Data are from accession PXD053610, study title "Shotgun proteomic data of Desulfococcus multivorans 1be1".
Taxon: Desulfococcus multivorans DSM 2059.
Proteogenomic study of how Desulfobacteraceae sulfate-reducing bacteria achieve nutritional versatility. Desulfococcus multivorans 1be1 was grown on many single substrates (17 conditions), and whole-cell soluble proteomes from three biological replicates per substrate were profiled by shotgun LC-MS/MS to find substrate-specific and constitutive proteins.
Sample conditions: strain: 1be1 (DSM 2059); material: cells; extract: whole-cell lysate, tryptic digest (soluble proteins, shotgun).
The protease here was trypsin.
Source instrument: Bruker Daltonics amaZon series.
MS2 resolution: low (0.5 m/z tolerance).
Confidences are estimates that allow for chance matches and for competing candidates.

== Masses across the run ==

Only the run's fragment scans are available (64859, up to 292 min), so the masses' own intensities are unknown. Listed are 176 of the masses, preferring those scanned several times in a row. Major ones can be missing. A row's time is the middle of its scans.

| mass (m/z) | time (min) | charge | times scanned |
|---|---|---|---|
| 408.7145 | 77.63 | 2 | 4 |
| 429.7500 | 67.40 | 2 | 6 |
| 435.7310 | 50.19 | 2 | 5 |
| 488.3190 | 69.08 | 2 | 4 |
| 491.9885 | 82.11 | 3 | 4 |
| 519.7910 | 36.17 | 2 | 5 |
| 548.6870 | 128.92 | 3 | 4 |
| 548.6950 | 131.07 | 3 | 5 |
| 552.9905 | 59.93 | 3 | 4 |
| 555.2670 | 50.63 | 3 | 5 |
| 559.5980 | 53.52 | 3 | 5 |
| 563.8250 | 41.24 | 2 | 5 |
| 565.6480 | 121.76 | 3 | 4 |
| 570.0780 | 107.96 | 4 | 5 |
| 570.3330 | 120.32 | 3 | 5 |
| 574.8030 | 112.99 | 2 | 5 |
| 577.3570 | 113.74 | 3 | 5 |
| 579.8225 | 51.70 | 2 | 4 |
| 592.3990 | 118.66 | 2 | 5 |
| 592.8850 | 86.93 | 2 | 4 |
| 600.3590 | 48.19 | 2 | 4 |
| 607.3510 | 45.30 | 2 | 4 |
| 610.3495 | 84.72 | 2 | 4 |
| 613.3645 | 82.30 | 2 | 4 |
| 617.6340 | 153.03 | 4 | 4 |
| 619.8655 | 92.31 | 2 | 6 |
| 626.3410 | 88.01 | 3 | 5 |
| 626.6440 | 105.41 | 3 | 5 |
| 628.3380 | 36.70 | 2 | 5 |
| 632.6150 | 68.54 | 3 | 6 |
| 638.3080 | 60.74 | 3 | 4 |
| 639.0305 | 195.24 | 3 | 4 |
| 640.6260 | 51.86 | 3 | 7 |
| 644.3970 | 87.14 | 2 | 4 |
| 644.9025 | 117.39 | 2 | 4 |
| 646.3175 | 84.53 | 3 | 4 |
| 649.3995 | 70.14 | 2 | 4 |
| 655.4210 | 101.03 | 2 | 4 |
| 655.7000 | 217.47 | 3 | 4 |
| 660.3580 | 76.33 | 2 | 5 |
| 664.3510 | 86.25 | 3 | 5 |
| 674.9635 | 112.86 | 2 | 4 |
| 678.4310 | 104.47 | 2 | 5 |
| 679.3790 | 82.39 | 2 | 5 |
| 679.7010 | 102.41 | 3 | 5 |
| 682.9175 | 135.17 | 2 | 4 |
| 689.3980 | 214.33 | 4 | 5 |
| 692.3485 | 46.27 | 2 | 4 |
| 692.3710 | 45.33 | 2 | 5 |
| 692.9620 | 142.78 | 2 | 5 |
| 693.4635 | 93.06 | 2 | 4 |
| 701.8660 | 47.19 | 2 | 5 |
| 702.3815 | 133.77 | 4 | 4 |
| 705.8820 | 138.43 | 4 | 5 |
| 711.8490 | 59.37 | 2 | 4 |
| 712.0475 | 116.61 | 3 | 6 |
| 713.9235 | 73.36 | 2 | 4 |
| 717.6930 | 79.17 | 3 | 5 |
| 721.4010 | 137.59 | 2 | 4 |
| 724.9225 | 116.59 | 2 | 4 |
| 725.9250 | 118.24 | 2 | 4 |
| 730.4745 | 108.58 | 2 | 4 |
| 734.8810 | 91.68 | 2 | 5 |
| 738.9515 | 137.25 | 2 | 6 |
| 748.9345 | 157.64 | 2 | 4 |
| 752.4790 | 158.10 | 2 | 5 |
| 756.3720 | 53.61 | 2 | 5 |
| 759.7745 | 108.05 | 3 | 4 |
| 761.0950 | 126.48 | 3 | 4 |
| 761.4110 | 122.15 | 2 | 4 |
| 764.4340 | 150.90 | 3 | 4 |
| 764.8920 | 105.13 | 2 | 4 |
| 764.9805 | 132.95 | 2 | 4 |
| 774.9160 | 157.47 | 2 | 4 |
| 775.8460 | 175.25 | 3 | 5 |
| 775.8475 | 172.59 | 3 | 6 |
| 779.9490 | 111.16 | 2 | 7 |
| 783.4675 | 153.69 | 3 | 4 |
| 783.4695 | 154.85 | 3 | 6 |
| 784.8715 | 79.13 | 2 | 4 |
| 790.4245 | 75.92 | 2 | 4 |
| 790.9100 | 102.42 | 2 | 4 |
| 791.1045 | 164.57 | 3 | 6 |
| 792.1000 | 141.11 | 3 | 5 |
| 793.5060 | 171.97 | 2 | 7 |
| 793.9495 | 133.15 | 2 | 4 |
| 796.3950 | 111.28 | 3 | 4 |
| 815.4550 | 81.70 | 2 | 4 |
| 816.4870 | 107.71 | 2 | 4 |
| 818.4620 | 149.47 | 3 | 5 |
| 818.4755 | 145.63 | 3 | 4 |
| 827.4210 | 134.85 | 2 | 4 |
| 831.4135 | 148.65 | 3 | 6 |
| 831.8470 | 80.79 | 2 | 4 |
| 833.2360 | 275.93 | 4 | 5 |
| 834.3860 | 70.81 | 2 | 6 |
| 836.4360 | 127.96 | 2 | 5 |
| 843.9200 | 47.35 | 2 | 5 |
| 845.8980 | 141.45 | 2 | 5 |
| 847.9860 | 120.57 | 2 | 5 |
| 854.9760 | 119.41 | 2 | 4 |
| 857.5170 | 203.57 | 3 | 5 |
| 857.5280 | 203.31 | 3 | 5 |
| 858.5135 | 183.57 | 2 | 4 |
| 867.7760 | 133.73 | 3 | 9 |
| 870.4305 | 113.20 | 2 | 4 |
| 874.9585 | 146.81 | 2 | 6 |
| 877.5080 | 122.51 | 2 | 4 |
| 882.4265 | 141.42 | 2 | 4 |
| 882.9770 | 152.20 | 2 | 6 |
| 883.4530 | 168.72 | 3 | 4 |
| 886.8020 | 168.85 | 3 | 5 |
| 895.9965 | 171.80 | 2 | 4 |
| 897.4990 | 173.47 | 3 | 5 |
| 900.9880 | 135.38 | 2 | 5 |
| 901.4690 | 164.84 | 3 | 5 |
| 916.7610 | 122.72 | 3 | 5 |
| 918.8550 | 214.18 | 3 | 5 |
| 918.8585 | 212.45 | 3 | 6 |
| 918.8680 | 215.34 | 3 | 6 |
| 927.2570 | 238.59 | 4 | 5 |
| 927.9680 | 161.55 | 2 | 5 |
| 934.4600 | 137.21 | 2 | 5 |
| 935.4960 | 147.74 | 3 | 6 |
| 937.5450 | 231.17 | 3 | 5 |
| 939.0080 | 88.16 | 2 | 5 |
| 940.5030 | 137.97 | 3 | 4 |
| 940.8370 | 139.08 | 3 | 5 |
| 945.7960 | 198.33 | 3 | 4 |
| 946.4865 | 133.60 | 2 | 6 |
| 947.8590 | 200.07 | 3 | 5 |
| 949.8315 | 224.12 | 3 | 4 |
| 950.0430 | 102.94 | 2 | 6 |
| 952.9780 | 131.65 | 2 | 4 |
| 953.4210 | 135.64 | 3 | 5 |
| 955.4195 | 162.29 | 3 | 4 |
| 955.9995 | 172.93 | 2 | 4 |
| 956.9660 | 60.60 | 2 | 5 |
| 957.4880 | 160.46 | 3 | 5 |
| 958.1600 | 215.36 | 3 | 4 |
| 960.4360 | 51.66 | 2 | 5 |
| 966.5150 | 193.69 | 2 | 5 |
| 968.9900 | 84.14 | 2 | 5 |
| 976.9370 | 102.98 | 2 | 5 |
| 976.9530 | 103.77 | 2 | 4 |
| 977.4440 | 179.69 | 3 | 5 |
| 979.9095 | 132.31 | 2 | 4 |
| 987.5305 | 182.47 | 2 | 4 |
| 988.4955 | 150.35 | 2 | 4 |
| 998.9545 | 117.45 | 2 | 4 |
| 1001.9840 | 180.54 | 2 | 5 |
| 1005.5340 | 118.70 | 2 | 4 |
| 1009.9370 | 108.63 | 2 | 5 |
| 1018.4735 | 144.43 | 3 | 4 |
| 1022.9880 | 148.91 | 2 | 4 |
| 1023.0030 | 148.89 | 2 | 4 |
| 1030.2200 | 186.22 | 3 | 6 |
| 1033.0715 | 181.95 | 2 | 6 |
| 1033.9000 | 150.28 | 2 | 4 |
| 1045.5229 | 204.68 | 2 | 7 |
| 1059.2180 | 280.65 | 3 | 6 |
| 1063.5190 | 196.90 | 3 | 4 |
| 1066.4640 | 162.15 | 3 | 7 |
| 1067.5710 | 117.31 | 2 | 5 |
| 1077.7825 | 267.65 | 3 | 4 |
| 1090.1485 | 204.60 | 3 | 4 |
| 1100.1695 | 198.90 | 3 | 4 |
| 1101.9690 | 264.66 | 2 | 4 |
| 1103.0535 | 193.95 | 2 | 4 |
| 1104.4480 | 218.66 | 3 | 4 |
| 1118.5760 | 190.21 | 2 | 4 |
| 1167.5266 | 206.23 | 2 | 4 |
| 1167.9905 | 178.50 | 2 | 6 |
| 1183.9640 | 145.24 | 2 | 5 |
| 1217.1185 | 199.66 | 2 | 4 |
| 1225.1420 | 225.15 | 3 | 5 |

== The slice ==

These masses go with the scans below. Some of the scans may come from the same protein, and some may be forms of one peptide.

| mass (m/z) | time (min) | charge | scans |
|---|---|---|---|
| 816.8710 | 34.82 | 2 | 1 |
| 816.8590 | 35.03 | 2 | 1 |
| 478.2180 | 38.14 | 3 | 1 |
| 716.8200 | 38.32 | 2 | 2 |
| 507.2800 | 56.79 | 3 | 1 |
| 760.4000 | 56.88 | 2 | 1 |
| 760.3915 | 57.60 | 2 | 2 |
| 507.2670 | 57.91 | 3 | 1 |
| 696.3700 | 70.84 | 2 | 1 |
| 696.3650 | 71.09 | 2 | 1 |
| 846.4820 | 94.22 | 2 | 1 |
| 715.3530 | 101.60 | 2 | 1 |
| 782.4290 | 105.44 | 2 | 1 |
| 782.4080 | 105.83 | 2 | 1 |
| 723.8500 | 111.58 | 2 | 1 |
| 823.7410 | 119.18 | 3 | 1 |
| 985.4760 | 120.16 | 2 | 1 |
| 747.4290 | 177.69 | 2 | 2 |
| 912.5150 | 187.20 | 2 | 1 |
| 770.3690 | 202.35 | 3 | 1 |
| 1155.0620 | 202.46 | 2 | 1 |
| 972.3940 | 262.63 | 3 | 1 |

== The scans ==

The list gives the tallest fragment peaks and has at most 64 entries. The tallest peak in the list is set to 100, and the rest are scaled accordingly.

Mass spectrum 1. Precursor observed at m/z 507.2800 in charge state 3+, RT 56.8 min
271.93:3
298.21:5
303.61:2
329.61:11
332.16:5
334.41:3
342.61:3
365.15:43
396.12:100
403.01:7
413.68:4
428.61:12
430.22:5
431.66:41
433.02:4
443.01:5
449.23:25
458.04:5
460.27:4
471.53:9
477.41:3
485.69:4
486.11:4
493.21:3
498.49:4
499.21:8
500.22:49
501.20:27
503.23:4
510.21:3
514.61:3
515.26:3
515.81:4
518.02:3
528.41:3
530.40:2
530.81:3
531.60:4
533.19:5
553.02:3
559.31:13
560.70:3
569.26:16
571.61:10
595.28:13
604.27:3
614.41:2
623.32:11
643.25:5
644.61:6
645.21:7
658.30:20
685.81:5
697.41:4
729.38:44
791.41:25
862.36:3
Best match: KAPDFVAPAYQQGK
Match confidence: confident
Protein: Alkyl hydroperoxide reductase C (dsmv_3170, S7USA3)
Peak identities:
y3 332.16
y4 460.27
y5 623.32
y7 791.41
y7²⁺ 396.12
y8 862.36
y8²⁺ 431.66
b5 559.31
b6 658.30
b6²⁺ 329.61
b7 729.38
b7²⁺ 365.15
b8²⁺ 413.68
b9²⁺ 449.23
b10²⁺ 530.81
b11²⁺ 595.28

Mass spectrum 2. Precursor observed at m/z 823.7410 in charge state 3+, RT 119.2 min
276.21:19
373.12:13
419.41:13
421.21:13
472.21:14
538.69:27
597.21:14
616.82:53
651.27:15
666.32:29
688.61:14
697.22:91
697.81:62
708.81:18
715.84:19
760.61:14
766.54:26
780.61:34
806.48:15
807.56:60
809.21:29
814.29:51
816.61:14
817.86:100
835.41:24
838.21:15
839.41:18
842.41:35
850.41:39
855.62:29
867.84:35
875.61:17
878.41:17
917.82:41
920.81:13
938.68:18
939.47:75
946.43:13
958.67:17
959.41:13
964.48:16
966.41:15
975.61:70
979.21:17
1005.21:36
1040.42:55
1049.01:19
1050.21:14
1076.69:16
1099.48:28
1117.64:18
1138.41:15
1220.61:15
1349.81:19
Best match: GDVTFDTDSTVVRPGLYNEIDR
Match confidence: confident
Protein: OmpA/MotB domain protein (dsmv_3762, S7U5Q7)
Peak identities:
y6 809.21
y9 1076.69
y9²⁺ 538.69
y10²⁺ 616.82
y11²⁺ 666.32
y12²⁺ 715.84
y15²⁺ 867.84
y16²⁺ 917.82
y17²⁺ 975.61
y18²⁺ 1049.01
y19²⁺ 1099.48
b4 373.12
b11 1138.41
b13²⁺ 697.22
b13-H2O²⁺ 688.61
y13²⁺ or y20³⁺ 766.54
p-H2O³⁺ 817.86

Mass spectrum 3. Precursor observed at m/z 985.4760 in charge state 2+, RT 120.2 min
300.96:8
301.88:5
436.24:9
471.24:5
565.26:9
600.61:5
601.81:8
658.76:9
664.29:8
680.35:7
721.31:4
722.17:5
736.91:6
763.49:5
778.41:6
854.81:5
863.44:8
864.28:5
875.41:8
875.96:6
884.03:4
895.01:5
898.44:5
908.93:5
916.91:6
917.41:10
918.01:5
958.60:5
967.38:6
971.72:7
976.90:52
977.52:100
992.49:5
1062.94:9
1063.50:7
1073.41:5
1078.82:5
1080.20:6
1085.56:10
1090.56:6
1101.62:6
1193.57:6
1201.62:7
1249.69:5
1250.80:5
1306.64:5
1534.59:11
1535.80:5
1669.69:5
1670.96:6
Best match: HYGLSYGEATQVVETMGK
Match confidence: confident
Protein: Cytidylate kinase-like family (dsmv_2792, S7TQ91)
Peak identities:
y4 436.24
y5 565.26
y6 664.29
y7 763.49
y9 992.49
y10 1063.50
y12 1249.69
y16 1669.69
y17²⁺ 917.41
b2 300.96
b4 471.24
b6 721.31
b7 778.41
b12 1306.64
b14 1534.59
p-H2O²⁺ 976.90

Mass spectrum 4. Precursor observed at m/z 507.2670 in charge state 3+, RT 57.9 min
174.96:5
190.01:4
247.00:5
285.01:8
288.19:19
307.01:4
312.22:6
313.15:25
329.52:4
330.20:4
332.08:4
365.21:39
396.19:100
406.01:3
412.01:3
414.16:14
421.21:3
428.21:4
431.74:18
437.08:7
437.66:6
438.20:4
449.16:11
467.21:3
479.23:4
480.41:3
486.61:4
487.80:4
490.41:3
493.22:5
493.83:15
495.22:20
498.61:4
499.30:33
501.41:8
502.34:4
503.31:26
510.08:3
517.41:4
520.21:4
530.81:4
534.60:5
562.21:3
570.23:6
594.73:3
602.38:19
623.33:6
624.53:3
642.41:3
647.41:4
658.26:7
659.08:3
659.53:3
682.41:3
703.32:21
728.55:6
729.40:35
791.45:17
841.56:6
The same precursor as scan 1. The peaks in common include that scan's b8²⁺, b9²⁺, b10²⁺, y3, y5, y7, y7²⁺ and y8²⁺.
Best match: KAPDFVAPAYQQGK
Match confidence: confident
Protein: Alkyl hydroperoxide reductase C (dsmv_3170, S7USA3)
Peak identities:
y3 332.08
y5 623.33
y7 791.45
y7²⁺ 396.19
y8²⁺ 431.74
b6 658.26
b7 729.40
b7²⁺ 365.21
b8²⁺ 414.16
b9²⁺ 449.16
b10²⁺ 530.81
p-H2O³⁺ 501.41

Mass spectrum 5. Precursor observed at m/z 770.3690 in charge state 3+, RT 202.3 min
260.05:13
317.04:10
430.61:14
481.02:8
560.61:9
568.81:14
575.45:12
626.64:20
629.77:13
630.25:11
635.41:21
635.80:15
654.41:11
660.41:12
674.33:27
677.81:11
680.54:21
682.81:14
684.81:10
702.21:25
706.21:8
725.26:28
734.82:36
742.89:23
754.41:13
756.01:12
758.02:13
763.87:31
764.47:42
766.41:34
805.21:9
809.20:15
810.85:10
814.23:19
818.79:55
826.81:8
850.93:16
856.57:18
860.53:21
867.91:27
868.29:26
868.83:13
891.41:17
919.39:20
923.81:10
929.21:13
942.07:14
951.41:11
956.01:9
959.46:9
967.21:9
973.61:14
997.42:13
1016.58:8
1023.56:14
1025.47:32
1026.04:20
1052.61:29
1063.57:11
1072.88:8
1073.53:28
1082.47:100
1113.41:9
Best match: LAASEAFEMTPVAMWVEEGLK
Match confidence: fairly confident
Protein: ADP-ribosylation/Crystallin J1 (dsmv_0829, S7T9T1)
Peak identities:
y2 260.05
y3 317.04
y5 575.45
y6 674.33
y7 860.53
y11²⁺ 629.77
y12²⁺ 680.54
y14²⁺ 810.85
y16²⁺ 919.39
b14²⁺ 725.26
b15²⁺ 818.79
b16²⁺ 867.91
b19²⁺ 1025.47
b20²⁺ 1082.47
b19-H2O²⁺ 1016.58
b20-H2O²⁺ 1072.88
p-H2O³⁺ 764.47

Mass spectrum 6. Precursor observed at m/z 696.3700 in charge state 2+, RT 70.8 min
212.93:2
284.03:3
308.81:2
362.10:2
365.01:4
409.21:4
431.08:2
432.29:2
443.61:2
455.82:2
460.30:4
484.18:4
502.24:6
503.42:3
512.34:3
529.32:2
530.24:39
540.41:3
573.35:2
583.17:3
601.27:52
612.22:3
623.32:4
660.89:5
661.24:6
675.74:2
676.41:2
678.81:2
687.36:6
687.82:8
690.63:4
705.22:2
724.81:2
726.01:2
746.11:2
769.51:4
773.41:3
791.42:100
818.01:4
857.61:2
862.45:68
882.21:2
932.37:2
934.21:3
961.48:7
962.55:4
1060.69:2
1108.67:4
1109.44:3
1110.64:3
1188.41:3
Relative to scan 4, the neutral mass is about 128.05 Da lighter. Recurring here: scan 4's y5 and y7. Shifted by that mass: that scan's b6 to 530.24 (b5 here), b7 to 601.27 (b6 here).
Best match: APDFVAPAYQQGK
Match confidence: confident
Protein: Alkyl hydroperoxide reductase C (dsmv_3170, S7USA3)
Peak identities:
y4 460.30
y5 623.32
y7 791.42
y8 862.45
y9 961.48
y10 1108.67
y12²⁺ 660.89
b3 284.03
b4 431.08
b5 530.24
b6 601.27
b8 769.51
b9 932.37
y7-H2O 773.41
b5-H2O 512.34
a5 502.24
a6 573.35
p-H2O²⁺ 687.36
y9 M+1 962.55

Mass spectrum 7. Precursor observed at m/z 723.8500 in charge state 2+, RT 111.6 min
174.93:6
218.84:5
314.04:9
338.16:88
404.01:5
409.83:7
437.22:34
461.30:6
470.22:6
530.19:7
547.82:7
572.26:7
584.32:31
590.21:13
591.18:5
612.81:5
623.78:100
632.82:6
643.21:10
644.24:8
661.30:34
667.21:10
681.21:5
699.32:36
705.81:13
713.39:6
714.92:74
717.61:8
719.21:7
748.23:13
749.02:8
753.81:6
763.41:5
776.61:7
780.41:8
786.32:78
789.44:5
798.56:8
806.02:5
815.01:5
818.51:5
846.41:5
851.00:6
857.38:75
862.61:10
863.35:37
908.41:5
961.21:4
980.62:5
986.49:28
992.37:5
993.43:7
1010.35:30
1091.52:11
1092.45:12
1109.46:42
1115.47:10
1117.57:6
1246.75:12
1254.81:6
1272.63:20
Best match: LSMEEASDFVYR
Match confidence: confident
Protein: Cytidylate kinase-like family (dsmv_2792, S7TQ91)
Peak identities:
y2 338.16
y3 437.22
y4 584.32
y5 699.32
y6 786.32
y7 857.38
y8 986.49
y9 1115.47
y10²⁺ 623.78
y11²⁺ 667.21
b4 461.30
b5 590.21
b6 661.30
b7 748.23
b8 863.35
b9 1010.35
b10 1109.46
b11 1272.63
y5-H2O 681.21
b3-H2O 314.04
b5-H2O 572.26
b6-H2O 643.21
b9-H2O 992.37
b10-H2O 1091.52
b10-NH3 1092.45
p-H2O²⁺ 714.92
b5 M+1 591.18

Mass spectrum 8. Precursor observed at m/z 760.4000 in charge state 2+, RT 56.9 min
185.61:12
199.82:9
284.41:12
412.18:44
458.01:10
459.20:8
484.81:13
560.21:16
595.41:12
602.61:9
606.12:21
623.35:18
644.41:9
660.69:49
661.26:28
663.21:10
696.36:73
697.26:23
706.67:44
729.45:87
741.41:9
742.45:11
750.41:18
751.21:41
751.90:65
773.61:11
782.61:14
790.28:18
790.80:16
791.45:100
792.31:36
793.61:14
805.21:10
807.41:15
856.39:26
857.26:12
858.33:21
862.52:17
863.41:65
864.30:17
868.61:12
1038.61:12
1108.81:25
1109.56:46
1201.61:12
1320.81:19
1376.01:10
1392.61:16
Same neutral mass as scan 4, in a different charge state. Shared peaks include scan 4's b7, y5 and y7.
Best match: KAPDFVAPAYQQGK
Match confidence: fairly confident
Protein: Alkyl hydroperoxide reductase C (dsmv_3170, S7USA3)
Peak identities:
y5 623.35
y7 791.45
y8 862.52
y12 1320.81
y12²⁺ 660.69
y13²⁺ 696.36
b4 412.18
b7 729.45
p-H2O²⁺ 751.21
y7 M+1 792.31

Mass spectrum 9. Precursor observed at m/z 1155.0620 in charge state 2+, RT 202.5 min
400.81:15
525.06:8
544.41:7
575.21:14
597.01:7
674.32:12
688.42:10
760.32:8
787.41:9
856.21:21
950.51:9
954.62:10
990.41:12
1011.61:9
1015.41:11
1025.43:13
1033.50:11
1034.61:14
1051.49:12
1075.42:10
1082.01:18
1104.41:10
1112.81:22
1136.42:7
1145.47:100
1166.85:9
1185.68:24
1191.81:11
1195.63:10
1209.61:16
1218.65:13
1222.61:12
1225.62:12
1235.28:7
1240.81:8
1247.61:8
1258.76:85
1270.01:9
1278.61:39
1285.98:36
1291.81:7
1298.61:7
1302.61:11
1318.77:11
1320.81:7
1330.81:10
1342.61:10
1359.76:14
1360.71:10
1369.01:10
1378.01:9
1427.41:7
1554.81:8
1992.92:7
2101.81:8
Best match: LAASEAFEMTPVAMWVEEGLK
Match confidence: fairly confident
Protein: ADP-ribosylation/Crystallin J1 (dsmv_0829, S7T9T1)
Peak identities:
y5 575.21
y6 674.32
y11 1258.76
y12 1359.76
b9 950.51
b10 1051.49
b12 1247.61
b13 1318.77
b18 1992.92
y11-H2O 1240.81
y12-NH3 1342.61
b6-H2O 525.06
b10-H2O 1033.50
y12 M+1 1360.71

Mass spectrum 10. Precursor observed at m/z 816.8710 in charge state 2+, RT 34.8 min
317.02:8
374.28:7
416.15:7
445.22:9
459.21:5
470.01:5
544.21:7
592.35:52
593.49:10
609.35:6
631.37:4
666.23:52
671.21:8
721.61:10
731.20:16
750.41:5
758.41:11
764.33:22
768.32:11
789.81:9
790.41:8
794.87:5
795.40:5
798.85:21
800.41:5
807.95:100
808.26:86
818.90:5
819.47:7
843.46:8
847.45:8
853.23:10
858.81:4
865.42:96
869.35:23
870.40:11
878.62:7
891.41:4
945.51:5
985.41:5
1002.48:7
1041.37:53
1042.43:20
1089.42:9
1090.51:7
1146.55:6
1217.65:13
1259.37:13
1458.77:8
Best match: TAENAGSHTGDFAGAAR
Match confidence: confident
Protein: ADP-ribosylation/Crystallin J1 (dsmv_0829, S7T9T1)
Peak identities:
y3 317.02
y4 374.28
y5 445.22
y6 592.35
y8 764.33
y9 865.42
y10 1002.48
y11 1089.42
y12 1146.55
y13 1217.65
y13²⁺ 609.35
y14²⁺ 666.23
y15²⁺ 731.20
b4 416.15
b6 544.21
b7 631.37
b8 768.32
b9 869.35
b11 1041.37
b13 1259.37
b16 1458.77
y9-H2O 847.45
y10-NH3 985.41
b8-H2O 750.41
a5 459.21
p-H2O²⁺ 807.95
y6 M+1 593.49
b9 M+1 870.40
b11 M+1 1042.43
y11 M+1 1090.51

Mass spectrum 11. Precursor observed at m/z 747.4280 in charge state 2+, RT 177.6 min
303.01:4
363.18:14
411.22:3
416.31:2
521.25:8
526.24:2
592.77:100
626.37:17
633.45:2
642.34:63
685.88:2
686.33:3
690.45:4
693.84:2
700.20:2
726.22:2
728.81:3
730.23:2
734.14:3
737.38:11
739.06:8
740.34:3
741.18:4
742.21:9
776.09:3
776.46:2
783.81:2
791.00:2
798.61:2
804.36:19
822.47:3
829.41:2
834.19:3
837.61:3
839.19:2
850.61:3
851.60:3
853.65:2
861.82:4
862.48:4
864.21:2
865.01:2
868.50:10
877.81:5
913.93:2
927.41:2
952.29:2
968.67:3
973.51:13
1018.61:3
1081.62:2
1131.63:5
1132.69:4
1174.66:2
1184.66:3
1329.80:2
Best match: DILALDNLPILQR
Match confidence: fairly confident
Protein: Uncharacterized protein (dsmv_2521, S7V4W9)
Peak identities:
y2 303.01
y5 626.37
y8 968.67
y11²⁺ 633.45
b5 526.24
b8 868.50
b7-H2O 737.38

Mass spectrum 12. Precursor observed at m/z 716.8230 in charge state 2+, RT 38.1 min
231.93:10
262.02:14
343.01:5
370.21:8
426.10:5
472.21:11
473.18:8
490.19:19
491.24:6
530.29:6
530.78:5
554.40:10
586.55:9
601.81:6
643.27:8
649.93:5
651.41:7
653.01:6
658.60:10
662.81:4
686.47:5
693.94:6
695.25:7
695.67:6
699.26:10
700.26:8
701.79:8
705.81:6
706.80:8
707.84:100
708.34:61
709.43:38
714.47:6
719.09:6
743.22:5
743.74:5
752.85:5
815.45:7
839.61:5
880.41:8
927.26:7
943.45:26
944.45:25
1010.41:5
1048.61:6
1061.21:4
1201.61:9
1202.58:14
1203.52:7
Best match: FNIDQTC[Carbamidomethyl]QGHGR
Match confidence: confident
Protein: Dinitrogenase iron-molybdenum cofactor biosynthesis protein (dsmv_0022, S7U0I7)
Peak identities:
y2 231.93
y4 426.10
y5 554.40
y6 714.47
y7 815.45
y8 943.45
y10²⁺ 586.55
y11²⁺ 643.27
b2 262.02
b4 490.19
b10 1201.61
b4-H2O or y8²⁺ 472.21
p-H2O²⁺ 707.84
b4 M+1 491.24

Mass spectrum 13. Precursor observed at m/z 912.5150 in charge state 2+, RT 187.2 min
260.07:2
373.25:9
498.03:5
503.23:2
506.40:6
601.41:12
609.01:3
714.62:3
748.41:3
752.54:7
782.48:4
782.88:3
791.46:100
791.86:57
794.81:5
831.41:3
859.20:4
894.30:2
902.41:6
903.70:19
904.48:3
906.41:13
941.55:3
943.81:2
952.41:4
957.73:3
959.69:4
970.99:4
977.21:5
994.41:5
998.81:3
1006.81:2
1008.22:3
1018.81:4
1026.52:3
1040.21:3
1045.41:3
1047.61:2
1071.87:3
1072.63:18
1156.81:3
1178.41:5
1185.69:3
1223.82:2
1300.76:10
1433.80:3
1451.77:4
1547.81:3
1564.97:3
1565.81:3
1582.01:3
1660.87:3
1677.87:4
Best match: EIPLADLDENIDIILK
Match confidence: confident
Protein: Quinone oxidoreductase, YhdH/YhfP family (dsmv_1748, S7TY17)
Peak identities:
y3 373.25
y5 601.41
y6 714.62
y8 957.73
y9 1072.63
y10 1185.69
y11 1300.76
y14 1582.01
y14²⁺ 791.46
b7 752.54
b13 1451.77
b15 1677.87
y14-H2O²⁺ 782.48
b5-H2O 506.40
b13-H2O 1433.80
b14-NH3 1547.81
b15-NH3 1660.87
p-H2O²⁺ 903.70

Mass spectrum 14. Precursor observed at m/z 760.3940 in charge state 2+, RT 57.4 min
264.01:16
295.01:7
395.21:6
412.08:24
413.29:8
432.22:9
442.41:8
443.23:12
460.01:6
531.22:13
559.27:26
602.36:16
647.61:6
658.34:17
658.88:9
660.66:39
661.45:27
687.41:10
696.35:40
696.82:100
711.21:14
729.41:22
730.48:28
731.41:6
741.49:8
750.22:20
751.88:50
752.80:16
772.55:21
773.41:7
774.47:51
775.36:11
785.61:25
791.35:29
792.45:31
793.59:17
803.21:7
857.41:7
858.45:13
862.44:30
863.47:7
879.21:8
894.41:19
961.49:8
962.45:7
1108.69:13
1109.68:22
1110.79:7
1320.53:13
Same neutral mass as scan 4, in a different charge state. Recurring here: that scan's b6, b7, y7 and y8²⁺.
Best match: KAPDFVAPAYQQGK
Match confidence: confident
Protein: Alkyl hydroperoxide reductase C (dsmv_3170, S7USA3)
Peak identities:
y7 791.35
y8 862.44
y8²⁺ 432.22
y9 961.49
y10 1108.69
y12 1320.53
y12²⁺ 660.66
y13²⁺ 696.82
b4 412.08
b5 559.27
b6 658.34
b7 729.41
b12²⁺ 658.88
y4-NH3 443.23
b4-NH3 395.21
a5 or b10²⁺ 531.22
b13²⁺ or y13-H2O²⁺ 687.41
y8 M+1 863.47

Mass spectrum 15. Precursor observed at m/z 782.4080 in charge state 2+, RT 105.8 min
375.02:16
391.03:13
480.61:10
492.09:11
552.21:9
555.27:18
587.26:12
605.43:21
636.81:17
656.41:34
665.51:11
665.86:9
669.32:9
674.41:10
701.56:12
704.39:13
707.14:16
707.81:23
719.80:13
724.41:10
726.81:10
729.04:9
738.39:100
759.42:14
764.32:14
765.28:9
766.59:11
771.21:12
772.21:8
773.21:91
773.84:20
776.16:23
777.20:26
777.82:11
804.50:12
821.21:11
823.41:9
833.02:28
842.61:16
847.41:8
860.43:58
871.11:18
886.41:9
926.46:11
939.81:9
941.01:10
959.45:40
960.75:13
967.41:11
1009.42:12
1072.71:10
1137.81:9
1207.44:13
Best match: LNYTLVNEEIVEK
Match confidence: fairly confident
Protein: Cytidylate kinase-like family (dsmv_2792, S7TQ91)
Peak identities:
y3 375.02
y7 860.43
y8 959.45
y9 1072.71
b3 391.03
b4 492.09
b5 605.43
b6 704.39
b5-H2O or y10²⁺ 587.26
p-H2O²⁺ 773.21

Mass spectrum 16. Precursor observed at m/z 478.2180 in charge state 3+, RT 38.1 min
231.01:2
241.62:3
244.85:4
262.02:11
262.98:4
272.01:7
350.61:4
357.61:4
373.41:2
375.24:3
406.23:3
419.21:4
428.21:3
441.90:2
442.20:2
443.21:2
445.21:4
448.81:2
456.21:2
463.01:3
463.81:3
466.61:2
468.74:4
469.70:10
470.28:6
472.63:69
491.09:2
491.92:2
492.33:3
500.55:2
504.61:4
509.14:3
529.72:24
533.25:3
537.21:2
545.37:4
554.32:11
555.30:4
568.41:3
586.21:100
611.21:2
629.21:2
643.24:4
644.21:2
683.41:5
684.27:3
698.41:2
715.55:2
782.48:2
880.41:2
Same neutral mass as scan 12, at another charge and at about the same time. Recurring here: scan 12's b2, y5 and y10²⁺.
Best match: FNIDQTC[Carbamidomethyl]QGHGR
Match confidence: confident
Protein: Dinitrogenase iron-molybdenum cofactor biosynthesis protein (dsmv_0022, S7U0I7)
Peak identities:
y5 554.32
y9²⁺ 529.72
y10²⁺ 586.21
b2 262.02
b3 375.24
y5 M+1 555.30

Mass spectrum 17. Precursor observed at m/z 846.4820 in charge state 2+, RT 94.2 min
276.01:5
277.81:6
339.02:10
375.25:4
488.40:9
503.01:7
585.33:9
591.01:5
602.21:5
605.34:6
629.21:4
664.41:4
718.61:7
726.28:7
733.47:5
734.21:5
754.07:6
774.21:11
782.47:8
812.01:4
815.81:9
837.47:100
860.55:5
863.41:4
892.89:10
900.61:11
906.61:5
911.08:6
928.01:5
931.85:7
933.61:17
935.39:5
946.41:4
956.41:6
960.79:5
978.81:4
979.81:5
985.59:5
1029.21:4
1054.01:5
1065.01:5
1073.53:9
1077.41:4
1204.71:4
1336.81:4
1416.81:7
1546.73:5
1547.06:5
Relative to scan 15, this peptide measures about 128.15 Da heavier. Shared peaks include scan 15's y3 and y7. Shifted by that mass: scan 15's b5 to 733.47 (b6 here).
Best match: KLNYTLVNEEIVEK
Match confidence: confident
Protein: Cytidylate kinase-like family (dsmv_2792, S7TQ91)
Peak identities:
y2 276.01
y3 375.25
y4 488.40
y7 860.55
y11 1336.81
y13²⁺ 782.47
b6 733.47
b8 946.41
b10 1204.71
b12 1416.81
y13-NH3 1546.73
b3-NH3 339.02
b5-H2O 602.21
p-H2O²⁺ 837.47

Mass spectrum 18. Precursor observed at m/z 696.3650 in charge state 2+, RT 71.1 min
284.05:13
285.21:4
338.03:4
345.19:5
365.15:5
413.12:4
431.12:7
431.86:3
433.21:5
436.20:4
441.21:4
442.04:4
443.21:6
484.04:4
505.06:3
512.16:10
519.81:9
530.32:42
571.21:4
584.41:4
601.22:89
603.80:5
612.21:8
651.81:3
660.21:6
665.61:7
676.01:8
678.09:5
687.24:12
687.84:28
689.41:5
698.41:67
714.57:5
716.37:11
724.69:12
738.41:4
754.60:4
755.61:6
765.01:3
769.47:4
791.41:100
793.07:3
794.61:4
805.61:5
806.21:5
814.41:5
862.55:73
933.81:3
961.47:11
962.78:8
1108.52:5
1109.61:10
The same precursor as scan 6 and at about the same time. The peaks in common include scan 6's b4, b5, b6, b8, y7, y8, y9 and y10.
Best match: APDFVAPAYQQGK
Match confidence: confident
Protein: Alkyl hydroperoxide reductase C (dsmv_3170, S7USA3)
Peak identities:
y7 791.41
y8 862.55
y8²⁺ 431.86
y9 961.47
y10 1108.52
y11²⁺ 612.21
b3 284.05
b4 431.12
b5 530.32
b6 601.22
b7 698.41
b8 769.47
y4-NH3 443.21
b4-H2O 413.12
b5-H2O 512.16
p-H2O²⁺ 687.24

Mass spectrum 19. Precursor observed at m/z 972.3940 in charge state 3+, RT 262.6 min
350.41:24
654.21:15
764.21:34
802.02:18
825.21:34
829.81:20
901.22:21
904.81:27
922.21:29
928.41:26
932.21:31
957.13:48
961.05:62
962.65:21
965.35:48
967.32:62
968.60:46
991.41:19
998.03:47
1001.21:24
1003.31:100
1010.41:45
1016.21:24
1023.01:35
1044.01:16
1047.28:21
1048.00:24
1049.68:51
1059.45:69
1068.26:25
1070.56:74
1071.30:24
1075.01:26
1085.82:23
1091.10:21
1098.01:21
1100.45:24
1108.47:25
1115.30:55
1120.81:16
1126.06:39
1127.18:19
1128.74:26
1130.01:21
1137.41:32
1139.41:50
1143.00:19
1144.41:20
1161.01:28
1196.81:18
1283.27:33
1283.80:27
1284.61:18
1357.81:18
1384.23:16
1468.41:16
Best match: none found

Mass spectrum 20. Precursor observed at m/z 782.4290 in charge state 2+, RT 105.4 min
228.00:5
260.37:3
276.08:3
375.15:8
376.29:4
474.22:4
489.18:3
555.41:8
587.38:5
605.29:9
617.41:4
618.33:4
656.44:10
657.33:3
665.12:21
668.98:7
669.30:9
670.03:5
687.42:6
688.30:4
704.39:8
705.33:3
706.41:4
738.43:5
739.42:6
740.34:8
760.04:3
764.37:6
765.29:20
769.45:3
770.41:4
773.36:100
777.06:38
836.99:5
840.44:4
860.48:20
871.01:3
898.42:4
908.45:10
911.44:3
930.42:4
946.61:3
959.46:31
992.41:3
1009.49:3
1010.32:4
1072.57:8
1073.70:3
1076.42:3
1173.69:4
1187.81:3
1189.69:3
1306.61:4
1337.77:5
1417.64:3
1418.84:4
Same precursor as scan 15 and at about the same time. The peaks in common include scan 15's b5, b6, y3, y7, y8 and y9.
Best match: LNYTLVNEEIVEK
Match confidence: confident
Protein: Cytidylate kinase-like family (dsmv_2792, S7TQ91)
Peak identities:
y2 276.08
y3 375.15
y5 617.41
y7 860.48
y8 959.46
y9 1072.57
y10 1173.69
y11²⁺ 669.30
b2 228.00
b5 605.29
b6 704.39
b9 1076.42
b10 1189.69
b12 1417.64
b4-H2O 474.22
b6-NH3 687.42
b8-NH3 930.42
p-H2O²⁺ 773.36
b6 M+1 705.33
y9 M+1 1073.70

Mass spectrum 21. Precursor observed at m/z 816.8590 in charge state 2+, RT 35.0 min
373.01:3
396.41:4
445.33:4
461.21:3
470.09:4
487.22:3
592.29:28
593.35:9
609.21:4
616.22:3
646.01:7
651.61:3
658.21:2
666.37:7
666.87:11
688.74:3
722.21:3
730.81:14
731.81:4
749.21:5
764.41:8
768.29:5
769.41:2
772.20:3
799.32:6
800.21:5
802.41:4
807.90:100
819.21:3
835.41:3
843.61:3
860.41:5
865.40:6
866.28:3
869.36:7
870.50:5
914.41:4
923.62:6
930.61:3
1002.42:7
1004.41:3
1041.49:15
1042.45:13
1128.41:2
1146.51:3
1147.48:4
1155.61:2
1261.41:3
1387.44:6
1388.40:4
The same precursor as scan 10 and at about the same time. The peaks in common include that scan's y5, y6, y8, y9, y10, y12, y14²⁺ and y15²⁺.
Best match: TAENAGSHTGDFAGAAR
Match confidence: confident
Protein: ADP-ribosylation/Crystallin J1 (dsmv_0829, S7T9T1)
Peak identities:
y5 445.33
y6 592.29
y8 764.41
y9 865.40
y10 1002.42
y12 1146.51
y14²⁺ 666.37
y15²⁺ 730.81
b5 487.22
b8 768.29
b9 869.36
b11 1041.49
b15 1387.44
y12-H2O 1128.41
b5-NH3 470.09
p-H2O²⁺ 807.90
y6 M+1 593.35
b8 M+1 769.41
y9 M+1 866.28
b15 M+1 1388.40

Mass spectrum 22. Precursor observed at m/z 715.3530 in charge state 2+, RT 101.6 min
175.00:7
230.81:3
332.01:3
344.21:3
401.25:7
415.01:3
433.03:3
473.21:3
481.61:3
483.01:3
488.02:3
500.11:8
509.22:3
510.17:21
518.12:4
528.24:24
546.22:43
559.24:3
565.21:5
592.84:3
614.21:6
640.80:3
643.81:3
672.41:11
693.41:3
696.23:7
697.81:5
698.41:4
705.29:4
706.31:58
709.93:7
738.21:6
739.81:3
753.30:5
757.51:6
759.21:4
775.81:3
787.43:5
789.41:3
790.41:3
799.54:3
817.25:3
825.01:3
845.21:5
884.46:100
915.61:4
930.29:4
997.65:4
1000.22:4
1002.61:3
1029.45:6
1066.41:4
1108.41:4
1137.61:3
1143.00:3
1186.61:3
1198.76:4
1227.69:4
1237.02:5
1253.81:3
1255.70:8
Best match: TTDDLPDGDVLIR
Match confidence: confident
Protein: Quinone oxidoreductase, YhdH/YhfP family (dsmv_1748, S7TY17)
Peak identities:
y3 401.25
y6 672.41
y7 787.43
y8 884.46
y9 997.65
b5 546.22
b9 930.29
b10 1029.45
b12 1255.70
b5-H2O 528.24
p-H2O²⁺ 706.31

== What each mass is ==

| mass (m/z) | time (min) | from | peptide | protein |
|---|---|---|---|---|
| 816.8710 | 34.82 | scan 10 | TAENAGSHTGDFAGAAR | ADP-ribosylation/Crystallin J1 (S7T9T1) |
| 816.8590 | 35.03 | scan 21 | TAENAGSHTGDFAGAAR | ADP-ribosylation/Crystallin J1 (S7T9T1) |
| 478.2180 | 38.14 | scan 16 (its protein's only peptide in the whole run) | FNIDQTC[Carbamidomethyl]QGHGR | Dinitrogenase iron-molybdenum cofactor biosynthesis protein (S7U0I7) (rests on one peptide) |
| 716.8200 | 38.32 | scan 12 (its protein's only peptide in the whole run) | FNIDQTC[Carbamidomethyl]QGHGR | Dinitrogenase iron-molybdenum cofactor biosynthesis protein (S7U0I7) (rests on one peptide) |
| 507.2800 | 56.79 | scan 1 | KAPDFVAPAYQQGK | Alkyl hydroperoxide reductase C (S7USA3) |
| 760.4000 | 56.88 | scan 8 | KAPDFVAPAYQQGK | Alkyl hydroperoxide reductase C (S7USA3) |
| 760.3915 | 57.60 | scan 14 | KAPDFVAPAYQQGK | Alkyl hydroperoxide reductase C (S7USA3) |
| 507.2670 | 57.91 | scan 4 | KAPDFVAPAYQQGK | Alkyl hydroperoxide reductase C (S7USA3) |
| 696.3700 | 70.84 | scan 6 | APDFVAPAYQQGK | Alkyl hydroperoxide reductase C (S7USA3) |
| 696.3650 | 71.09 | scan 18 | APDFVAPAYQQGK | Alkyl hydroperoxide reductase C (S7USA3) |
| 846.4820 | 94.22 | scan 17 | KLNYTLVNEEIVEK | Cytidylate kinase-like family (S7TQ91) |
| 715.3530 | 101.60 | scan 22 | TTDDLPDGDVLIR | Quinone oxidoreductase, YhdH/YhfP family (S7TY17) |
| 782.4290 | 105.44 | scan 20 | LNYTLVNEEIVEK | Cytidylate kinase-like family (S7TQ91) |
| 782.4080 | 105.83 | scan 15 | LNYTLVNEEIVEK | Cytidylate kinase-like family (S7TQ91) |
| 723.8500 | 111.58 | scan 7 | LSMEEASDFVYR | Cytidylate kinase-like family (S7TQ91) |
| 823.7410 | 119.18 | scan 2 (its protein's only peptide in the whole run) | GDVTFDTDSTVVRPGLYNEIDR | OmpA/MotB domain protein (S7U5Q7) (rests on one peptide) |
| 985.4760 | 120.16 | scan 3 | HYGLSYGEATQVVETMGK | Cytidylate kinase-like family (S7TQ91) |
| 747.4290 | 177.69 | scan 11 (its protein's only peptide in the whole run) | DILALDNLPILQR | Uncharacterized protein (S7V4W9) (rests on one peptide) |
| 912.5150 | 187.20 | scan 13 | EIPLADLDENIDIILK | Quinone oxidoreductase, YhdH/YhfP family (S7TY17) |
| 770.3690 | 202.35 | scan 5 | LAASEAFEMTPVAMWVEEGLK | ADP-ribosylation/Crystallin J1 (S7T9T1) |
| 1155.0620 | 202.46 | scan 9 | LAASEAFEMTPVAMWVEEGLK | ADP-ribosylation/Crystallin J1 (S7T9T1) |
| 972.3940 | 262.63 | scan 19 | unknown | - |

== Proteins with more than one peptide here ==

- Scans 1, 4, 6, 8, 14 and 18: 2 peptides of Alkyl hydroperoxide reductase C (dsmv_3170, S7USA3). These scans cover residues 44-57 of its 83 residues.
- Scans 3, 7, 15, 17 and 20: 4 peptides of Cytidylate kinase-like family (dsmv_2792, S7TQ91). These scans cover residues 24-37, 142-159 and 188-199 of its 210 residues.
- Scans 5, 9, 10 and 21: 2 peptides of ADP-ribosylation/Crystallin J1 (dsmv_0829, S7T9T1). These scans cover residues 114-130 and 189-209 of its 303 residues.
- Scans 13 and 22: 2 peptides of Quinone oxidoreductase, YhdH/YhfP family (dsmv_1748, S7TY17). These scans cover residues 27-39 and 304-319 of its 332 residues.